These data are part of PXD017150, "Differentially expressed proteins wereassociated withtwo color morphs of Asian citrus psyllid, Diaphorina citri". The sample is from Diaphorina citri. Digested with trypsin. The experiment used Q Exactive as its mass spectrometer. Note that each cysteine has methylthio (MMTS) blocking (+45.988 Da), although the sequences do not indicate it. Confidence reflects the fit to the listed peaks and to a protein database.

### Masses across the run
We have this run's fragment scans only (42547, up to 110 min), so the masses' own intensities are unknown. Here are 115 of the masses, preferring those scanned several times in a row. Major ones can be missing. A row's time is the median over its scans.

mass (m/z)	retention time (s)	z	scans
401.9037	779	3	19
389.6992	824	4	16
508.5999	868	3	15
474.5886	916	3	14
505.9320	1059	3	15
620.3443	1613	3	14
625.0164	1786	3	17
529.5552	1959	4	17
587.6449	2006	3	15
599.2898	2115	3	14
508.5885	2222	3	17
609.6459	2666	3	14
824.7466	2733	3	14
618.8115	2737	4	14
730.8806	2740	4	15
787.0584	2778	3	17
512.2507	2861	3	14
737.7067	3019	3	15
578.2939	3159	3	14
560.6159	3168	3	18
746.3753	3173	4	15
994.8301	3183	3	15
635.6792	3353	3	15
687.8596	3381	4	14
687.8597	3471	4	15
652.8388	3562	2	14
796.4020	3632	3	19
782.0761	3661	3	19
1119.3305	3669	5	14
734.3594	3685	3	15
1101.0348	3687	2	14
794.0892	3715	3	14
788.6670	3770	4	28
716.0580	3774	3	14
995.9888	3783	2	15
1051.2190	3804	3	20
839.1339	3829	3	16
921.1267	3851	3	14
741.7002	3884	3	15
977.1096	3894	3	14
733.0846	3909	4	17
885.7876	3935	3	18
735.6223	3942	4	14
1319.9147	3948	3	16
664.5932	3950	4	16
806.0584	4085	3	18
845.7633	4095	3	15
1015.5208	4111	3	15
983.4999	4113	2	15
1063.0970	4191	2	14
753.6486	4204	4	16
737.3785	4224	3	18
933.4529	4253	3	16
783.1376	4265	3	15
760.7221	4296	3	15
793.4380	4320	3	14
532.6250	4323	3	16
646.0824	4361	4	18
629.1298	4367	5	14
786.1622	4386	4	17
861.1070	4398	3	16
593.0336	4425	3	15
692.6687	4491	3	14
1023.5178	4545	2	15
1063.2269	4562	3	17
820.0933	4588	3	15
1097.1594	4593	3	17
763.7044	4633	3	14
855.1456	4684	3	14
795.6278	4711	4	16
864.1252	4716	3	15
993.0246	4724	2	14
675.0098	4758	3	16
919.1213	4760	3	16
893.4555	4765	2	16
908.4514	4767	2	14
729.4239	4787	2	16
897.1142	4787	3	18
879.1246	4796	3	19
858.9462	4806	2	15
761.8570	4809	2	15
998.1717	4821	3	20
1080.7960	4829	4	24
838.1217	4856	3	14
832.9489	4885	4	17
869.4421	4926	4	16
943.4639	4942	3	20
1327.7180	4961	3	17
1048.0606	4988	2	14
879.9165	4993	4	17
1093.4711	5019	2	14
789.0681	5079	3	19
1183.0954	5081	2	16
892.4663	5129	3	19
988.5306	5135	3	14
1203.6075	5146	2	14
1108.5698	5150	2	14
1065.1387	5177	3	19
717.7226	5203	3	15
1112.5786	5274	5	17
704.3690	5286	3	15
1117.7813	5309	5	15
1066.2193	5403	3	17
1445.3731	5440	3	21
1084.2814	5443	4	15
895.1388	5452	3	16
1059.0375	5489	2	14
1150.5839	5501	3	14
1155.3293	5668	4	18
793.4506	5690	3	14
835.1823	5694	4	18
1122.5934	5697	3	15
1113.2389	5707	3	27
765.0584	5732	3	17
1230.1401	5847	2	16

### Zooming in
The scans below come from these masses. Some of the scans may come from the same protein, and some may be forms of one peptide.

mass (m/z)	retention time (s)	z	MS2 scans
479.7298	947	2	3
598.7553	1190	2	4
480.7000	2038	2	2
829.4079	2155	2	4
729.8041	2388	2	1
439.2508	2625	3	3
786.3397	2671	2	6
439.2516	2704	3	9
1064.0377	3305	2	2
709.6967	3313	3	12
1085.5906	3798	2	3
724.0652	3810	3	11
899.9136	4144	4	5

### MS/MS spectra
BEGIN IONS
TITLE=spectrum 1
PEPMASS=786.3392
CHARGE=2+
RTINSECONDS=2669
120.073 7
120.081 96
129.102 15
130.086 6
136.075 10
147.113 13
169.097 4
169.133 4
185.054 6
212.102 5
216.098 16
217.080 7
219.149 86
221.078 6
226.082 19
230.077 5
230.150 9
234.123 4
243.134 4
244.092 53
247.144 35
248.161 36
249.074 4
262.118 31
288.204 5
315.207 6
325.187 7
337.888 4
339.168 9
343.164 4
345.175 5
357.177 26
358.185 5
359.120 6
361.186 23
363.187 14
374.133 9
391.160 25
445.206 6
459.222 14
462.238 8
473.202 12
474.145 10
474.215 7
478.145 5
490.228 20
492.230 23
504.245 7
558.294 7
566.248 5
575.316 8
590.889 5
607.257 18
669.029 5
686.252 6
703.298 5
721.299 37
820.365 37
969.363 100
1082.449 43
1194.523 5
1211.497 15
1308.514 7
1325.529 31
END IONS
Interpretation: VFNELCVNDEDTK
ID confidence: near certain
From: Apolipophorins (LOC103518760, A0A3Q0JGS1)
What each peak is: F immonium at 120.08 | y1-18 at 129.10 | y1-17 at 130.09 | y1 at 147.11 | int. NE-28 at 216.10 | int. DT at 217.08 | a2 at 219.15 | int. CV-28 at 221.08 | int. NE-18 at 226.08 | int. ND at 230.08 | y2-18 at 230.15 | int. FN-28 at 234.12 | int. EL at 243.13 | int. NE at 244.09 | b2 at 247.14 | y2 at 248.16 | int. CV at 249.07 | int. FN at 262.12 | int. NEL-18 at 339.17 | y3-18 at 345.18 | int. NEL at 357.18 | int. NDE at 359.12 | b3 at 361.19 | y3 at 363.19 | int. FNE at 391.16 | b4-17 at 473.20 | int. NDED at 474.15 | y4-18 at 474.22 | int. CVND at 478.15 | b4 at 490.23 | y4 at 492.23 | int. FNEL at 504.25 | y5 at 607.26 | y6 at 721.30 | y7 at 820.37 | y8 at 969.36 | y9 at 1082.45 | y10 at 1211.50 | y11-17 at 1308.51 | y11 at 1325.53

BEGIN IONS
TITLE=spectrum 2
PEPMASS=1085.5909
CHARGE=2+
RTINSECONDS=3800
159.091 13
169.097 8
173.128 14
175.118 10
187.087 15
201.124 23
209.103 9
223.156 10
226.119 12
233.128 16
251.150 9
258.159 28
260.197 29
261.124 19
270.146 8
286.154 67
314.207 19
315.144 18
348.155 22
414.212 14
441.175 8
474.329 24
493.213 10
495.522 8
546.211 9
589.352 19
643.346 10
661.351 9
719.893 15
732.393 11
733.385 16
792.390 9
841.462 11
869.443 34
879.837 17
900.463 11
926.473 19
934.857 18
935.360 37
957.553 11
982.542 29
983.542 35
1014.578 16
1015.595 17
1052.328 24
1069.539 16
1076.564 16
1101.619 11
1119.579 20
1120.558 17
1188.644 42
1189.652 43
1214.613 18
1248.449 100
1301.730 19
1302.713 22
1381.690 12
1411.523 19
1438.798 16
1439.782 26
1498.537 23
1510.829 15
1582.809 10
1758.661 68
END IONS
Interpretation: SLIFEAAHISSGPATVDTLIK
ID confidence: near certain
From: Apolipophorins (LOC103518760, A0A3Q0JGS1)
What each peak is: a2 at 173.13 | b2 at 201.12 | int. GPA at 226.12 | y2 at 260.20 | int. PAT at 270.15 | b3 at 314.21 | int. FEA at 348.16 | y4 at 474.33 | y5 at 589.35 | b6-18 at 643.35 | b6 at 661.35 | y14(2+) at 719.89 | b7 at 732.39 | b8 at 869.44 | y9 at 957.55 | b9 at 982.54 | b9 isotope at 983.54 | y10 at 1014.58 | y11 at 1101.62 | y12 at 1188.64 | y12 isotope at 1189.65 | y13 at 1301.73 | b14 at 1381.69 | y14 at 1438.80

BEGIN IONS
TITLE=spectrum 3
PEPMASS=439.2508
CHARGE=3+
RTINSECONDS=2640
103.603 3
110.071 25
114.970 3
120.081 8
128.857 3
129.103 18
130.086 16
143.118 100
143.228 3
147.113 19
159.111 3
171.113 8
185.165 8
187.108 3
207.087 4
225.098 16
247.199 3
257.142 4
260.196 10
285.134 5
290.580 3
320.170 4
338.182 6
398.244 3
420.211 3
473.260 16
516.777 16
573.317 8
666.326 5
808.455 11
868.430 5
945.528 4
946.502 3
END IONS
Interpretation: GIISHFQSSVLK
ID confidence: near certain
From: Apolipophorins (LOC103518760, A0A3Q0JGS1)
What each peak is: H immonium at 110.07 | F immonium at 120.08 | y1-18 at 129.10 | y1-17 at 130.09 | a2 at 143.12 | y1 at 147.11 | int. SV-28 at 159.11 | b2 at 171.11 | int. SV at 187.11 | int. SH-18 at 207.09 | int. SH at 225.10 | int. HF-28 at 257.14 | y2 at 260.20 | int. HF at 285.13 | int. ISH-18 at 320.17 | int. ISH at 338.18 | y8(2+) at 473.26 | y9(2+) at 516.78 | y10(2+) at 573.32 | y7 at 808.46

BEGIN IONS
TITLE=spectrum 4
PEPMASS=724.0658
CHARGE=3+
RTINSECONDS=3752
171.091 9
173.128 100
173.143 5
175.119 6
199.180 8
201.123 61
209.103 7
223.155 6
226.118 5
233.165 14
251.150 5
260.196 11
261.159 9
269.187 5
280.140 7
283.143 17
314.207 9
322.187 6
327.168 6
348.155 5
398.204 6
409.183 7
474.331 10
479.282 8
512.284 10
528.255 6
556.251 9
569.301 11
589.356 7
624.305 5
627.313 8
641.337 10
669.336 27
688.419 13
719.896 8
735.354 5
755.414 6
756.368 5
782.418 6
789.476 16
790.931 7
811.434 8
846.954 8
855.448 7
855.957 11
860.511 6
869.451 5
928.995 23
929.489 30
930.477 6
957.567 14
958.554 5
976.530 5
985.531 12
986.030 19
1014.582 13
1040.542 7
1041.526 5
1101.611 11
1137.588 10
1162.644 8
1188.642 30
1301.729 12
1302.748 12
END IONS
The same neutral mass as scan 2, at another charge. Recurring here: that scan's y4, y5, y9, y10, y11, y12, y13 and y14(2+).
Interpretation: SLIFEAAHISSGPATVDTLIK
ID confidence: near certain
From: Apolipophorins (LOC103518760, A0A3Q0JGS1)
What each peak is: a2 at 173.13 | b2 at 201.12 | int. AH at 209.10 | int. HI-28 at 223.16 | int. GPA at 226.12 | int. IF-28 at 233.17 | int. HI at 251.15 | y2 at 260.20 | int. IF at 261.16 | int. AAH at 280.14 | b3 at 314.21 | int. AHI at 322.19 | int. GPAT at 327.17 | int. FEA at 348.16 | int. EAAH at 409.18 | y4 at 474.33 | y9(2+) at 479.28 | y5 at 589.36 | y6 at 688.42 | y14(2+) at 719.90 | y15(2+) at 755.41 | b16-18(2+) at 782.42 | y7 at 789.48 | y16(2+) at 790.93 | y17-17(2+) at 846.95 | y17(2+) at 855.45 | y17(2+) isotope at 855.96 | y8 at 860.51 | b8 at 869.45 | y18(2+) at 929.00 | y18(2+) isotope at 929.49 | y9 at 957.57 | y19-18(2+) at 976.53 | y19(2+) at 985.53 | y19(2+) isotope at 986.03 | y10 at 1014.58 | y11 at 1101.61 | y12 at 1188.64 | y13 at 1301.73

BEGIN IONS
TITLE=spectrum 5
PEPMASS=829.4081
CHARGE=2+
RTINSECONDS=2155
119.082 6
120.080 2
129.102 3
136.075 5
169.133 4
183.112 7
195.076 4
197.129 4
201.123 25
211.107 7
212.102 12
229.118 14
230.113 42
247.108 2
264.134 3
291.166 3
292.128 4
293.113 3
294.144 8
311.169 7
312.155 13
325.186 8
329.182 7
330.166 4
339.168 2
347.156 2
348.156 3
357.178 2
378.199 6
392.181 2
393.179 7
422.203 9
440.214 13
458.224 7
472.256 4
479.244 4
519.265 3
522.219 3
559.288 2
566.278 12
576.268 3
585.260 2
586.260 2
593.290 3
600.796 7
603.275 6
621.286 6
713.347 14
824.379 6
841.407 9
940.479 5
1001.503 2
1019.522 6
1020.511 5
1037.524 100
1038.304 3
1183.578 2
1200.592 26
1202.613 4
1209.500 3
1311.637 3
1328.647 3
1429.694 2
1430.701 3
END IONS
Interpretation: EVTQYPVQFSTSGSK
ID confidence: near certain
From: Apolipophorins (LOC103518760, A0A3Q0JGS1)
What each peak is: F immonium at 120.08 | y1-18 at 129.10 | Y immonium at 136.08 | int. PV-28 at 169.13 | int. PV at 197.13 | a2 at 201.12 | b2-18 at 211.11 | int. TQ-18 at 212.10 | b2 at 229.12 | int. TQ at 230.11 | int. QY-28 at 264.13 | y3 at 291.17 | int. QY at 292.13 | int. VTQ-18 at 311.17 | b3-18 at 312.16 | int. PVQ at 325.19 | int. VTQ at 329.18 | b3 at 330.17 | y7(2+) at 357.18 | y4 at 378.20 | int. TQY at 393.18 | b4-18 at 440.21 | b4 at 458.22 | int. PVQF at 472.26 | y5 at 479.24 | y10(2+) at 519.27 | int. PVQFS at 559.29 | y6 at 566.28 | a5 at 593.29 | y11(2+) at 600.80 | b5-18 at 603.28 | b5 at 621.29 | y7 at 713.35 | y8-17 at 824.38 | y8 at 841.41 | y9 at 940.48 | y10-18 at 1019.52 | y10 at 1037.52 | y11 at 1200.59 | y12 at 1328.65 | y13 at 1429.69 | y13 isotope at 1430.70

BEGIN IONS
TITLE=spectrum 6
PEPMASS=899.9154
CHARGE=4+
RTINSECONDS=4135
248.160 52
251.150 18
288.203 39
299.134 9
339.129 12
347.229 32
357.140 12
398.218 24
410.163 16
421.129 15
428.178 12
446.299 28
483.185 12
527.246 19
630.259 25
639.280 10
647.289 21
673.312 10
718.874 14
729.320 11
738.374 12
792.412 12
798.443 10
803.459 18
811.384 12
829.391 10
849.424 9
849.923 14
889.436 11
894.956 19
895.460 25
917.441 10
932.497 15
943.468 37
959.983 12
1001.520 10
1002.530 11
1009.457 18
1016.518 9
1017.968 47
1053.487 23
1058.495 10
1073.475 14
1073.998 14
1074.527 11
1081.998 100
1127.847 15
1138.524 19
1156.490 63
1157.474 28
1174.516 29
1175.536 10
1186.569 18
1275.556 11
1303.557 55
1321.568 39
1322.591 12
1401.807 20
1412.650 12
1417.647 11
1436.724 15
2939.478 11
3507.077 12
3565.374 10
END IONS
Interpretation: ESGTAVFHETDFLGACSTNFNFDKEGNSVVVTK
ID confidence: very likely
From: Apolipophorins (LOC103518760, A0A3Q0JGS1)
What each peak is: y2 at 248.16 | y3 at 347.23 | b4-18 at 357.14 | b5-18 at 428.18 | y4 at 446.30 | int. HETD at 483.19 | b6-18 at 527.25 | y13(2+) at 718.87 | y14(2+) at 792.41 | y8 at 803.46 | b8-18 at 811.38 | b8 at 829.39 | y15(2+) at 849.42 | y15(2+) isotope at 849.92 | y9 at 932.50 | y17(2+) at 943.47 | y18-17(2+) at 1009.46 | y18(2+) at 1017.97 | y19(2+) at 1053.49 | y20-17(2+) at 1073.48 | y20(2+) at 1082.00 | y21(2+) at 1138.52 | b11-18 at 1156.49 | b11 at 1174.52 | b12-18 at 1303.56 | b12 at 1321.57 | y13 at 1436.72

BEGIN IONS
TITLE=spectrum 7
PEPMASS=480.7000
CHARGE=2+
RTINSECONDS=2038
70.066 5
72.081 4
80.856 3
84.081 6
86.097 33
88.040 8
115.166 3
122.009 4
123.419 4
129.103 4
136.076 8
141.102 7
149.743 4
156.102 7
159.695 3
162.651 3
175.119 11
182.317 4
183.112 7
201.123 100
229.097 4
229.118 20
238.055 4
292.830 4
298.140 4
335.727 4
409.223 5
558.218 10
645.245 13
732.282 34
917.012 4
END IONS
Interpretation: DLSSCAYR
ID confidence: near certain
From: Apolipophorins (LOC103518760, A0A3Q0JGS1)
What each peak is: L/I immonium at 86.10 | a1 at 88.04 | Y immonium at 136.08 | y1 at 175.12 | a2 at 201.12 | b2 at 229.12 | b3-18 at 298.14 | y3 at 409.22 | y4 at 558.22 | y5 at 645.25 | y6 at 732.28

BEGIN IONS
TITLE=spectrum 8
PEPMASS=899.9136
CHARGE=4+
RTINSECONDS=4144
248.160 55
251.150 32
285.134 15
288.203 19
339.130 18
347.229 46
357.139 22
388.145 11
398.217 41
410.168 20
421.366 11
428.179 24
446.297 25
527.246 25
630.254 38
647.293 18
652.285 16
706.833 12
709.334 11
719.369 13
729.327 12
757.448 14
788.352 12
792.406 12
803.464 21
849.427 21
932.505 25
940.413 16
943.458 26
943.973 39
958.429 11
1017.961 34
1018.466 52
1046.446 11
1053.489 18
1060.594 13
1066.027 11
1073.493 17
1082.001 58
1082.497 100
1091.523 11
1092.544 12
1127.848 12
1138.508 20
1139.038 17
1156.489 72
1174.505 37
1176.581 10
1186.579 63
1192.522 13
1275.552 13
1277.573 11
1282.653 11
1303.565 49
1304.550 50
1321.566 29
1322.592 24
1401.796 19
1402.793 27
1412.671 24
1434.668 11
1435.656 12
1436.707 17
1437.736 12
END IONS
The same precursor as scan 6 and at about the same time. The peaks in common include that scan's y8, y9, y14(2+), y15(2+), y17(2+), y18(2+), y19(2+) and y20(2+).
Interpretation: ESGTAVFHETDFLGACSTNFNFDKEGNSVVVTK
ID confidence: very likely
From: Apolipophorins (LOC103518760, A0A3Q0JGS1)
What each peak is: y2 at 248.16 | int. FH at 285.13 | y3 at 347.23 | b4-18 at 357.14 | int. EGNS at 388.15 | b5-18 at 428.18 | y4 at 446.30 | b6-18 at 527.25 | b12-18(2+) at 652.29 | y14(2+) at 792.41 | y8 at 803.46 | y15(2+) at 849.43 | y9 at 932.51 | b9-18 at 940.41 | y17(2+) at 943.46 | b9 at 958.43 | y18(2+) at 1017.96 | y18(2+) isotope at 1018.47 | y19(2+) at 1053.49 | y10 at 1060.59 | y20-17(2+) at 1073.49 | y20(2+) at 1082.00 | y20(2+) isotope at 1082.50 | b11-18 at 1156.49 | b11 at 1174.51 | b12-18 at 1303.57 | b12 at 1321.57 | b13 at 1434.67

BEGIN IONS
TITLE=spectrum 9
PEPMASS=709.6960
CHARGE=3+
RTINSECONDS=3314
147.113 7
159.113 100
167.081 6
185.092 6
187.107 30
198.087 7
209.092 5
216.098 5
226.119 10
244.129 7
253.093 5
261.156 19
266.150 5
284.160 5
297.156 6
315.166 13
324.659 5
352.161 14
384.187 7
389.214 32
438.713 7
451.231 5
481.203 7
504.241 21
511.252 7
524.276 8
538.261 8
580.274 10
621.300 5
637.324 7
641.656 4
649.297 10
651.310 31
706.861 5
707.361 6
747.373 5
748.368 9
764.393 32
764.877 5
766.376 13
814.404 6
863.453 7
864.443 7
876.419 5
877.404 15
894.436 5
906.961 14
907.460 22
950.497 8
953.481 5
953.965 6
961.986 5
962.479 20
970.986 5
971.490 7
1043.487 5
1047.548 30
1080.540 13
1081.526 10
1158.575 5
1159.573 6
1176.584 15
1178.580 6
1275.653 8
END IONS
Interpretation: SVQSVVDHVEPSVLFDGANK
ID confidence: near certain
From: Apolipophorins (LOC103518760, A0A3Q0JGS1)
What each peak is: y1 at 147.11 | a2 at 159.11 | int. PS-18 at 167.08 | int. PS at 185.09 | b2 at 187.11 | int. QS-18 at 198.09 | int. QS at 216.10 | y2-17 at 244.13 | int. DH at 253.09 | y2 at 261.16 | int. PSV-18 at 266.15 | int. PSV at 284.16 | b3-18 at 297.16 | b3 at 315.17 | int. VDH at 352.16 | b4-18 at 384.19 | y4 at 389.21 | int. VVDH at 451.23 | int. DHVE at 481.20 | y5 at 504.24 | y10(2+) at 524.28 | y6 at 651.31 | y13(2+) at 706.86 | y13(2+) isotope at 707.36 | y7-17 at 747.37 | y7 at 764.39 | y8 at 863.45 | y17(2+) at 906.96 | y17(2+) isotope at 907.46 | y9 at 950.50 | y18-18(2+) at 961.99 | y18-17(2+) at 962.48 | y18(2+) at 970.99 | y18(2+) isotope at 971.49 | y10 at 1047.55 | b10 at 1080.54 | y11-18 at 1158.58 | b11-18 at 1159.57 | y11 at 1176.58 | y12 at 1275.65

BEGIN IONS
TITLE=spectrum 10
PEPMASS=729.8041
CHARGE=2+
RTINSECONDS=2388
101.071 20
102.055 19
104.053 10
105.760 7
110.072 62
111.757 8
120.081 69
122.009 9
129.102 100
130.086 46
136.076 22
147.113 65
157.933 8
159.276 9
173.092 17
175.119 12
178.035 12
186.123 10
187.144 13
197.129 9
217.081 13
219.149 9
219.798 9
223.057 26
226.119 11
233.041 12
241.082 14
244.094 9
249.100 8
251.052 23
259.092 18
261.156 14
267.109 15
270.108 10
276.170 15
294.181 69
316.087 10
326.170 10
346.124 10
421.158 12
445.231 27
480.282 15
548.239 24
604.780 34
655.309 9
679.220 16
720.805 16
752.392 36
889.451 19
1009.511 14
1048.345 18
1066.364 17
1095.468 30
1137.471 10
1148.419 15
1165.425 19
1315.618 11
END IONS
Interpretation: CTLGCHGSQSVFK
ID confidence: near certain
From: Apolipophorins (LOC103518760, A0A3Q0JGS1)
What each peak is: Q immonium at 101.07 | H immonium at 110.07 | F immonium at 120.08 | a1 at 122.01 | y1-18 at 129.10 | y1-17 at 130.09 | y1 at 147.11 | a2 at 223.06 | b2-18 at 233.04 | b2 at 251.05 | y2-18 at 276.17 | y2 at 294.18 | b3-18 at 346.12 | b4 at 421.16 | y8(2+) at 445.23 | y4 at 480.28 | y10(2+) at 548.24 | y11(2+) at 604.78 | y12(2+) at 655.31 | precursor-18(2+) at 720.81 | y7 at 752.39 | y8 at 889.45 | b10-18 at 1048.35 | b10 at 1066.36 | y10 at 1095.47 | b11 at 1165.43

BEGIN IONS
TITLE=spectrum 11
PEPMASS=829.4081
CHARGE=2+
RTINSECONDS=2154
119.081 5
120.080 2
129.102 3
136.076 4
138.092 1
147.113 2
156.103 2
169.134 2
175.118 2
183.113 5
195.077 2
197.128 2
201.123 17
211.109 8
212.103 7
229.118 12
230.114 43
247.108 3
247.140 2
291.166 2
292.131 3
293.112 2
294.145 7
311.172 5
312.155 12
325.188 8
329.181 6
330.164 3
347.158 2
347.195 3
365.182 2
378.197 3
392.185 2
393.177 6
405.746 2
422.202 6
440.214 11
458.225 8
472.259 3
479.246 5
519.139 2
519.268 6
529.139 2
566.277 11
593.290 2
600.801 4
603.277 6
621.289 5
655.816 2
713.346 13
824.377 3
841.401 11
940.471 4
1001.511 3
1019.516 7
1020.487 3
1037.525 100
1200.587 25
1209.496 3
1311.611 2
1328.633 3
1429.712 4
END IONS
Same precursor as scan 5 and at about the same time. The peaks in common include scan 5's y6, y7, y8, y9, y10, y10(2+), y11 and y11(2+).
Interpretation: EVTQYPVQFSTSGSK
ID confidence: near certain
From: Apolipophorins (LOC103518760, A0A3Q0JGS1)
What each peak is: F immonium at 120.08 | y1-18 at 129.10 | Y immonium at 136.08 | y1 at 147.11 | int. PV-28 at 169.13 | int. PV at 197.13 | a2 at 201.12 | b2-18 at 211.11 | int. TQ-18 at 212.10 | b2 at 229.12 | int. TQ at 230.11 | y3 at 291.17 | int. QY at 292.13 | int. VTQ-18 at 311.17 | b3-18 at 312.16 | int. PVQ at 325.19 | int. VTQ at 329.18 | b3 at 330.16 | y4 at 378.20 | int. TQY at 393.18 | b4-18 at 440.21 | b4 at 458.23 | y5 at 479.25 | y10(2+) at 519.27 | y6 at 566.28 | a5 at 593.29 | y11(2+) at 600.80 | b5-18 at 603.28 | b5 at 621.29 | y12-18(2+) at 655.82 | y7 at 713.35 | y8-17 at 824.38 | y8 at 841.40 | y9 at 940.47 | y10-18 at 1019.52 | y10 at 1037.53 | y11 at 1200.59 | y12-17 at 1311.61

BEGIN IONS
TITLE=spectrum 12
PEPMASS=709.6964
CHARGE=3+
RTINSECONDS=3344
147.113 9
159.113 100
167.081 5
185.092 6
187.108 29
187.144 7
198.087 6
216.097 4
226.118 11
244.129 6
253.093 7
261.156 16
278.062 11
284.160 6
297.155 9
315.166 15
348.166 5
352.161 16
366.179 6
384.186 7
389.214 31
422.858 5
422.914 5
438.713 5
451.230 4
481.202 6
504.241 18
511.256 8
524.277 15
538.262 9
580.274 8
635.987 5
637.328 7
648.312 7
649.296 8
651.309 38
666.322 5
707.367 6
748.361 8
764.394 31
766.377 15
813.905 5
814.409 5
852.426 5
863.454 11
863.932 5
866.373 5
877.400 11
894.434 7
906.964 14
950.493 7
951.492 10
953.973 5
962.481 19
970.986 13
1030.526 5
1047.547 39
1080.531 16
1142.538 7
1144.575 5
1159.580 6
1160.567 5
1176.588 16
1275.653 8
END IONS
Same precursor as scan 9. Recurring here: scan 9's y8, y9, y10, y10(2+), y11, y12, y17(2+) and y18(2+).
Interpretation: SVQSVVDHVEPSVLFDGANK
ID confidence: near certain
From: Apolipophorins (LOC103518760, A0A3Q0JGS1)
What each peak is: y1 at 147.11 | a2 at 159.11 | int. PS-18 at 167.08 | int. PS at 185.09 | b2 at 187.11 | int. QS-18 at 198.09 | int. QS at 216.10 | y2-17 at 244.13 | int. DH at 253.09 | y2 at 261.16 | int. PSV at 284.16 | b3-18 at 297.16 | b3 at 315.17 | int. HVE-18 at 348.17 | int. VDH at 352.16 | int. HVE at 366.18 | b4-18 at 384.19 | y4 at 389.21 | int. VVDH at 451.23 | int. DHVE at 481.20 | y5 at 504.24 | y10(2+) at 524.28 | y6 at 651.31 | y7 at 764.39 | y15(2+) at 813.91 | y15(2+) isotope at 814.41 | b8 at 852.43 | y8 at 863.45 | y17(2+) at 906.96 | y9 at 950.49 | b9 at 951.49 | y18-17(2+) at 962.48 | y18(2+) at 970.99 | y10-17 at 1030.53 | y10 at 1047.55 | b10 at 1080.53 | b11-18 at 1159.58 | b11-17 at 1160.57 | y11 at 1176.59 | y12 at 1275.65

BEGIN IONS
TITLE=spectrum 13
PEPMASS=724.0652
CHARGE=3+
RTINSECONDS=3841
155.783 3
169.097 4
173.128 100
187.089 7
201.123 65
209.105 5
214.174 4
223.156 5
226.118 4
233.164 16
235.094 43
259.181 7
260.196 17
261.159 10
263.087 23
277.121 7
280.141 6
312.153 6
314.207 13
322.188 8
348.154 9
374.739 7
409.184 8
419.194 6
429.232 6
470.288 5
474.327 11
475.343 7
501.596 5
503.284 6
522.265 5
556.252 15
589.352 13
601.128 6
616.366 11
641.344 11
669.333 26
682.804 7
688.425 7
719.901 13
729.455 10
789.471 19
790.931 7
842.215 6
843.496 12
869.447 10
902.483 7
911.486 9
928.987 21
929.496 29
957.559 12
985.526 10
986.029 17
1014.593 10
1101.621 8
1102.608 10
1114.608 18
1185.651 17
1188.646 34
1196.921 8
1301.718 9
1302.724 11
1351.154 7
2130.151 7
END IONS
Same precursor as scan 4. The peaks in common include scan 4's y10, y11, y12, y13, y14(2+), y16(2+), y18(2+) and y19(2+).
Interpretation: SLIFEAAHISSGPATVDTLIK
ID confidence: near certain
From: Apolipophorins (LOC103518760, A0A3Q0JGS1)
What each peak is: int. PA at 169.10 | a2 at 173.13 | b2 at 201.12 | int. AH at 209.11 | int. GPA at 226.12 | int. IF-28 at 233.16 | y2 at 260.20 | int. IF at 261.16 | int. AAH at 280.14 | b3 at 314.21 | int. AHI at 322.19 | int. FEA at 348.15 | int. EAAH at 409.18 | int. FEAA at 419.19 | int. VDTL at 429.23 | y9-18(2+) at 470.29 | y4 at 474.33 | int. LIFE at 503.28 | y5 at 589.35 | y6 at 688.43 | y14(2+) at 719.90 | y7 at 789.47 | y16(2+) at 790.93 | y8-17 at 843.50 | b8 at 869.45 | y18(2+) at 928.99 | y18(2+) isotope at 929.50 | y9 at 957.56 | y19(2+) at 985.53 | y19(2+) isotope at 986.03 | y10 at 1014.59 | y11 at 1101.62 | y12 at 1188.65 | y13 at 1301.72 | y13 isotope at 1302.72

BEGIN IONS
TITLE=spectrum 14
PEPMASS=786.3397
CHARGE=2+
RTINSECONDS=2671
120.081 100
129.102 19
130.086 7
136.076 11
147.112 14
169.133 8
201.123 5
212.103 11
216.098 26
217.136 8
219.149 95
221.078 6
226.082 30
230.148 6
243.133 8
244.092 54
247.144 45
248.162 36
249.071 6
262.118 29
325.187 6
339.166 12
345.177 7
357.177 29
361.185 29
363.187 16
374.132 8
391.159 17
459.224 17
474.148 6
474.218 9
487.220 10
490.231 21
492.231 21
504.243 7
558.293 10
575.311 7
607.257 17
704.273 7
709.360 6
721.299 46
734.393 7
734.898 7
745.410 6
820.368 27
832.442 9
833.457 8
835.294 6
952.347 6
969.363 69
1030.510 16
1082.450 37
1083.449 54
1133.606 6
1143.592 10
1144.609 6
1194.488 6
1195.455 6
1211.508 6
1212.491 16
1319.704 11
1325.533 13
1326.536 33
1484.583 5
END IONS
Same precursor as scan 1 and at about the same time. Shared peaks include that scan's y3, y4, y5, y6, y7, y8, y9 and y11.
Interpretation: VFNELCVNDEDTK
ID confidence: near certain
From: Apolipophorins (LOC103518760, A0A3Q0JGS1)
What each peak is: F immonium at 120.08 | y1-18 at 129.10 | y1-17 at 130.09 | y1 at 147.11 | int. NE-28 at 216.10 | a2 at 219.15 | int. CV-28 at 221.08 | int. NE-18 at 226.08 | y2-18 at 230.15 | int. EL at 243.13 | int. NE at 244.09 | b2 at 247.14 | y2 at 248.16 | int. CV at 249.07 | int. FN at 262.12 | int. NEL-18 at 339.17 | y3-18 at 345.18 | int. NEL at 357.18 | b3 at 361.19 | y3 at 363.19 | int. FNE at 391.16 | int. NDED at 474.15 | y4-18 at 474.22 | b4 at 490.23 | y4 at 492.23 | int. FNEL at 504.24 | y5 at 607.26 | y6-17 at 704.27 | y6 at 721.30 | y7 at 820.37 | y8-17 at 952.35 | y8 at 969.36 | y9 at 1082.45 | y11 at 1325.53

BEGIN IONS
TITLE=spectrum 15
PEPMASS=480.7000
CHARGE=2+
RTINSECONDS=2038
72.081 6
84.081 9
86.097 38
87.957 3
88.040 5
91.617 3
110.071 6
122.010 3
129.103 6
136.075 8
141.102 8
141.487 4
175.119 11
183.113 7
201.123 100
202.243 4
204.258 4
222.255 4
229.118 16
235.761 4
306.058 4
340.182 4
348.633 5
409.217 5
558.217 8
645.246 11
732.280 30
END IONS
The same precursor as scan 7 and at about the same time. Shared peaks include scan 7's b2, y1, y3, y4, y5 and y6.
Interpretation: DLSSCAYR
ID confidence: near certain
From: Apolipophorins (LOC103518760, A0A3Q0JGS1)
What each peak is: L/I immonium at 86.10 | a1 at 88.04 | Y immonium at 136.08 | y1 at 175.12 | a2 at 201.12 | b2 at 229.12 | y3 at 409.22 | y4 at 558.22 | y5 at 645.25 | y6 at 732.28

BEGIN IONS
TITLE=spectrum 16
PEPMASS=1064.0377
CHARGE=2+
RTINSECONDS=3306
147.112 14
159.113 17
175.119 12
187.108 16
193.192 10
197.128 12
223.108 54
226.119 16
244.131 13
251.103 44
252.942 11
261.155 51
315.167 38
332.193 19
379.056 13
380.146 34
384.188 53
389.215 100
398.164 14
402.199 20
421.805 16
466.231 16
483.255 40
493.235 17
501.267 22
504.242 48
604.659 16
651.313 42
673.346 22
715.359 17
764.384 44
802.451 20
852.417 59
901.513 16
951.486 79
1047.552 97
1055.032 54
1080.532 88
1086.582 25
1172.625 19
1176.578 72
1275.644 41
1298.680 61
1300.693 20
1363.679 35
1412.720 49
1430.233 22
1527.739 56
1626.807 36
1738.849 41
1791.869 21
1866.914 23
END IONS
Same neutral mass as scan 9, in a different charge state and at about the same time. Recurring here: that scan's y2, y4, y5, y6, y7, y10, y11 and y12.
Interpretation: SVQSVVDHVEPSVLFDGANK
ID confidence: near certain
From: Apolipophorins (LOC103518760, A0A3Q0JGS1)
What each peak is: y1 at 147.11 | a2 at 159.11 | b2 at 187.11 | y2-17 at 244.13 | y2 at 261.16 | b3 at 315.17 | y3 at 332.19 | b4-18 at 384.19 | y4 at 389.22 | b4 at 402.20 | b5-18 at 483.26 | b5 at 501.27 | y5 at 504.24 | y6 at 651.31 | b13-18(2+) at 673.35 | b7 at 715.36 | y7 at 764.38 | b8 at 852.42 | b9 at 951.49 | y10 at 1047.55 | precursor-18(2+) at 1055.03 | b10 at 1080.53 | y11 at 1176.58 | y12 at 1275.64 | b13 at 1363.68 | y13 at 1412.72 | y14 at 1527.74 | y15 at 1626.81 | b16 at 1738.85 | b18 at 1866.91

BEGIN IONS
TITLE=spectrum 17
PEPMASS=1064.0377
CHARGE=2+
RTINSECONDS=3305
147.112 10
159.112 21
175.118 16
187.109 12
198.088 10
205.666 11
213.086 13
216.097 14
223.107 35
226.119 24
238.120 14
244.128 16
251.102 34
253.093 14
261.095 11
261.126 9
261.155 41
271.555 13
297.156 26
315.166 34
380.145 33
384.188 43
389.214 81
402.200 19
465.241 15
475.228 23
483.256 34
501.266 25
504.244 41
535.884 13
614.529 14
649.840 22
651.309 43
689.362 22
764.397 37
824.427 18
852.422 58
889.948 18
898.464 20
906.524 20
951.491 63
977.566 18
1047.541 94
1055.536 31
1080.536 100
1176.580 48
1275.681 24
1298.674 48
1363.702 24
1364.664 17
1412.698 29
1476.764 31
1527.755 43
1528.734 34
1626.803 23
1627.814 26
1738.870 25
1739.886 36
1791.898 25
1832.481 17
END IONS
The same precursor as scan 16 and at about the same time. The peaks in common include scan 16's y5, y6, y7, y10, y11, y13, y14 and y15.
Interpretation: SVQSVVDHVEPSVLFDGANK
ID confidence: near certain
From: Apolipophorins (LOC103518760, A0A3Q0JGS1)
What each peak is: y1 at 147.11 | a2 at 159.11 | b2 at 187.11 | int. QS-18 at 198.09 | int. QS at 216.10 | y2-17 at 244.13 | int. DH at 253.09 | y2 at 261.16 | b3-18 at 297.16 | b3 at 315.17 | b4-18 at 384.19 | y4 at 389.21 | b4 at 402.20 | b5-18 at 483.26 | b5 at 501.27 | y5 at 504.24 | y6 at 651.31 | y7 at 764.40 | a8 at 824.43 | b8 at 852.42 | b17-17(2+) at 889.95 | b17(2+) at 898.46 | b9 at 951.49 | y10 at 1047.54 | precursor-17(2+) at 1055.54 | b10 at 1080.54 | y11 at 1176.58 | y12 at 1275.68 | b13 at 1363.70 | y13 at 1412.70 | b14 at 1476.76 | y14 at 1527.76 | y15 at 1626.80 | y15 isotope at 1627.81 | b16 at 1738.87 | b16 isotope at 1739.89

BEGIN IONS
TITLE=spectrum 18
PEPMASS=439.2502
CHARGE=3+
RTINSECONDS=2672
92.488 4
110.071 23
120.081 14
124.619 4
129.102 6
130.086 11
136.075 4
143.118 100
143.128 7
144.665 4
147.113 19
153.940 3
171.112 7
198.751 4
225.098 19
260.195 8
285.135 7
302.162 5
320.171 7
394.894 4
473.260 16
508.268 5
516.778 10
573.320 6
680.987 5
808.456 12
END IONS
The same precursor as scan 3. The peaks in common include that scan's b2, y1, y2, y7, y8(2+), y9(2+) and y10(2+).
Interpretation: GIISHFQSSVLK
ID confidence: near certain
From: Apolipophorins (LOC103518760, A0A3Q0JGS1)
What each peak is: H immonium at 110.07 | F immonium at 120.08 | y1-18 at 129.10 | y1-17 at 130.09 | a2 at 143.12 | y1 at 147.11 | b2 at 171.11 | int. SH at 225.10 | y2 at 260.20 | int. HF at 285.14 | y8(2+) at 473.26 | y9-17(2+) at 508.27 | y9(2+) at 516.78 | y10(2+) at 573.32 | y7 at 808.46

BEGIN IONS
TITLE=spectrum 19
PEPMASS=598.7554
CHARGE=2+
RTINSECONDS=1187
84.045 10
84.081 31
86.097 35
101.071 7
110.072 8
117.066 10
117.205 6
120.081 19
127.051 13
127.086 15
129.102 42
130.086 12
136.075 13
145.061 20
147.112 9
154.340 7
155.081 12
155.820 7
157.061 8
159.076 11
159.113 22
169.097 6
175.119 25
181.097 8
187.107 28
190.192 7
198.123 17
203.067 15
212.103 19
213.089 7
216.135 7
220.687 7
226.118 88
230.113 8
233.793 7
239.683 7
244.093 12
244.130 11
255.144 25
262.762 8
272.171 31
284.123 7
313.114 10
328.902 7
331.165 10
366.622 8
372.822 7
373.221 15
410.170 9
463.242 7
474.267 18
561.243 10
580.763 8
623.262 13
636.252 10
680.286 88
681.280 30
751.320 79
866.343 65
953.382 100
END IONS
Interpretation: GSVSDAGCTTPR
ID confidence: near certain
From: Apolipophorins (LOC103518760, A0A3Q0JGS1)
What each peak is: a2 at 117.07 | b2-18 at 127.05 | b2 at 145.06 | int. SV-28 at 159.11 | int. SV-18 at 169.10 | y1 at 175.12 | int. SV at 187.11 | int. SD at 203.07 | a3 at 216.14 | b3-18 at 226.12 | int. DAG at 244.09 | b3 at 244.13 | y2-17 at 255.14 | y2 at 272.17 | b4 at 331.17 | y3 at 373.22 | y4 at 474.27 | y11-18(2+) at 561.24 | y5 at 623.26 | y6 at 680.29 | y7 at 751.32 | y8 at 866.34 | y9 at 953.38

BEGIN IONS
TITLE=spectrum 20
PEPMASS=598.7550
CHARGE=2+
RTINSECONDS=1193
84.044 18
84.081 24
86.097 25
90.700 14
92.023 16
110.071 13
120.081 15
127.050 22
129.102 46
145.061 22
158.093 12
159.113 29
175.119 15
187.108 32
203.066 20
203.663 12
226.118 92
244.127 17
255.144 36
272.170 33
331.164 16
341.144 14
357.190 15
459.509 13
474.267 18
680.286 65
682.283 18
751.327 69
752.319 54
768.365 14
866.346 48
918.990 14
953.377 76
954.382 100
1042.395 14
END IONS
The same precursor as scan 19 and at about the same time. Recurring here: that scan's b4, y1, y2, y4, y6, y7, y8 and y9.
Interpretation: GSVSDAGCTTPR
ID confidence: near certain
From: Apolipophorins (LOC103518760, A0A3Q0JGS1)
What each peak is: b2-18 at 127.05 | b2 at 145.06 | y1-17 at 158.09 | int. SV-28 at 159.11 | y1 at 175.12 | int. SV at 187.11 | int. SD at 203.07 | b3-18 at 226.12 | b3 at 244.13 | y2-17 at 255.14 | y2 at 272.17 | b4 at 331.16 | y4 at 474.27 | y6 at 680.29 | y7 at 751.33 | y8 at 866.35 | y9 at 953.38

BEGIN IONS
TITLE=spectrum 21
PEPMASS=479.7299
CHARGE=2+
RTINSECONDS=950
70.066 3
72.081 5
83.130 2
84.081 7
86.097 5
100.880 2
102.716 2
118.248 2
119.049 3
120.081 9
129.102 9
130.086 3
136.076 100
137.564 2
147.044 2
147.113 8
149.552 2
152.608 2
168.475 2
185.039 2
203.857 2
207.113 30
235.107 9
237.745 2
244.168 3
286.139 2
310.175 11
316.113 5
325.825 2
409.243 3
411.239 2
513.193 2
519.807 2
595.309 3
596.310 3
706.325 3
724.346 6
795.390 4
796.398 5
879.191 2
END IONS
Interpretation: YAEGEVYK
ID confidence: near certain
From: Apolipophorins (LOC103518760, A0A3Q0JGS1)
What each peak is: V immonium at 72.08 | K-17 immonium at 84.08 | y1-18 at 129.10 | y1-17 at 130.09 | Y immonium at 136.08 | y1 at 147.11 | a2 at 207.11 | b2 at 235.11 | int. GEV at 286.14 | y2 at 310.18 | int. EGE at 316.11 | y3 at 409.24 | y5 at 595.31 | y6 at 724.35 | y7 at 795.39

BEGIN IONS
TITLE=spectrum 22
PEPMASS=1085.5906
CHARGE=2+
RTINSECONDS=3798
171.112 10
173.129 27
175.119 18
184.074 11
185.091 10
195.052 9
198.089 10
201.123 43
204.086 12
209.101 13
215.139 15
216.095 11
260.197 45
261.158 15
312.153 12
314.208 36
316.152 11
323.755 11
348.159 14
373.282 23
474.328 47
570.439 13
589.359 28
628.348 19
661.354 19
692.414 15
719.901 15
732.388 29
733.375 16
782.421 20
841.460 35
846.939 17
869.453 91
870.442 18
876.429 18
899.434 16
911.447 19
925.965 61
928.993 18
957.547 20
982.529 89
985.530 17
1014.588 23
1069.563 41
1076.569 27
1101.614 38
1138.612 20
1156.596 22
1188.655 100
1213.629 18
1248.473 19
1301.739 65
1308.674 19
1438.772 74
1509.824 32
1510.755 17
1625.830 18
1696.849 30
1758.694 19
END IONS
Same precursor as scan 2 and at about the same time. Shared peaks include that scan's y5, y9, y10, y11, y12, y13, y14 and y14(2+).
Interpretation: SLIFEAAHISSGPATVDTLIK
ID confidence: near certain
From: Apolipophorins (LOC103518760, A0A3Q0JGS1)
What each peak is: a2 at 173.13 | b2 at 201.12 | int. AH at 209.10 | int. TL at 215.14 | y2 at 260.20 | int. IF at 261.16 | b3 at 314.21 | int. TVD at 316.15 | y3 at 373.28 | y4 at 474.33 | y5 at 589.36 | b6 at 661.35 | y14(2+) at 719.90 | b7 at 732.39 | b16-18(2+) at 782.42 | a8 at 841.46 | y17-17(2+) at 846.94 | b8 at 869.45 | y18(2+) at 928.99 | y9 at 957.55 | b9 at 982.53 | y19(2+) at 985.53 | y10 at 1014.59 | b10 at 1069.56 | precursor-18(2+) at 1076.57 | y11 at 1101.61 | b11 at 1156.60 | y12 at 1188.66 | b12 at 1213.63 | y13 at 1301.74 | y14 at 1438.77 | y15 at 1509.82 | b17 at 1696.85

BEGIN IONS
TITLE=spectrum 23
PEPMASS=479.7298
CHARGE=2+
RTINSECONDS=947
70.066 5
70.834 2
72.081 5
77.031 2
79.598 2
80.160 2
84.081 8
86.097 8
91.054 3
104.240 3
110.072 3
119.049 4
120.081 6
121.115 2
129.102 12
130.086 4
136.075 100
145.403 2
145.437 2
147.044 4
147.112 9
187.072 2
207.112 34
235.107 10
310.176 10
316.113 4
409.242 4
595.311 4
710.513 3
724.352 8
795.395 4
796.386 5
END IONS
Same precursor as scan 21 and at about the same time. Recurring here: scan 21's b2, y1, y2, y3, y5, y6 and y7.
Interpretation: YAEGEVYK
ID confidence: near certain
From: Apolipophorins (LOC103518760, A0A3Q0JGS1)
What each peak is: V immonium at 72.08 | K-17 immonium at 84.08 | y1-18 at 129.10 | y1-17 at 130.09 | Y immonium at 136.08 | y1 at 147.11 | int. EG at 187.07 | a2 at 207.11 | b2 at 235.11 | y2 at 310.18 | int. EGE at 316.11 | y3 at 409.24 | y5 at 595.31 | y6 at 724.35 | y7 at 795.40

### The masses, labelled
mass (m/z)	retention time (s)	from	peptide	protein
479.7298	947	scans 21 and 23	YAEGEVYK	Apolipophorins (A0A3Q0JGS1)
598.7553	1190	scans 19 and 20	GSVSDAGCTTPR	Apolipophorins (A0A3Q0JGS1)
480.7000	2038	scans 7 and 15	DLSSCAYR	Apolipophorins (A0A3Q0JGS1)
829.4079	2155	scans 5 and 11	EVTQYPVQFSTSGSK	Apolipophorins (A0A3Q0JGS1)
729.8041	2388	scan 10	CTLGCHGSQSVFK	Apolipophorins (A0A3Q0JGS1)
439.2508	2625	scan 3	GIISHFQSSVLK	Apolipophorins (A0A3Q0JGS1)
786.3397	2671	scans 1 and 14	VFNELCVNDEDTK	Apolipophorins (A0A3Q0JGS1)
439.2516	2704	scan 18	GIISHFQSSVLK	Apolipophorins (A0A3Q0JGS1)
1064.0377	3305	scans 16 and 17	SVQSVVDHVEPSVLFDGANK	Apolipophorins (A0A3Q0JGS1)
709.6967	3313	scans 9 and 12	SVQSVVDHVEPSVLFDGANK	Apolipophorins (A0A3Q0JGS1)
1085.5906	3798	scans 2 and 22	SLIFEAAHISSGPATVDTLIK	Apolipophorins (A0A3Q0JGS1)
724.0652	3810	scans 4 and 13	SLIFEAAHISSGPATVDTLIK	Apolipophorins (A0A3Q0JGS1)
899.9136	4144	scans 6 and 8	ESGTAVFHETDFLGACSTNFNFDKEGNSVVVTK	Apolipophorins (A0A3Q0JGS1)

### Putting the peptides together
- Scans 1, 2, 3, 4, 5, 6, 7, 8, 9, 10, 11, 12, 13, 14, 15, 16, 17, 18, 19, 20, 21, 22 and 23: 10 peptides of Apolipophorins (LOC103518760, A0A3Q0JGS1). These scans cover residues 5-25, 84-111, 119-163, 166-173 and 249-301 of its 367 residues.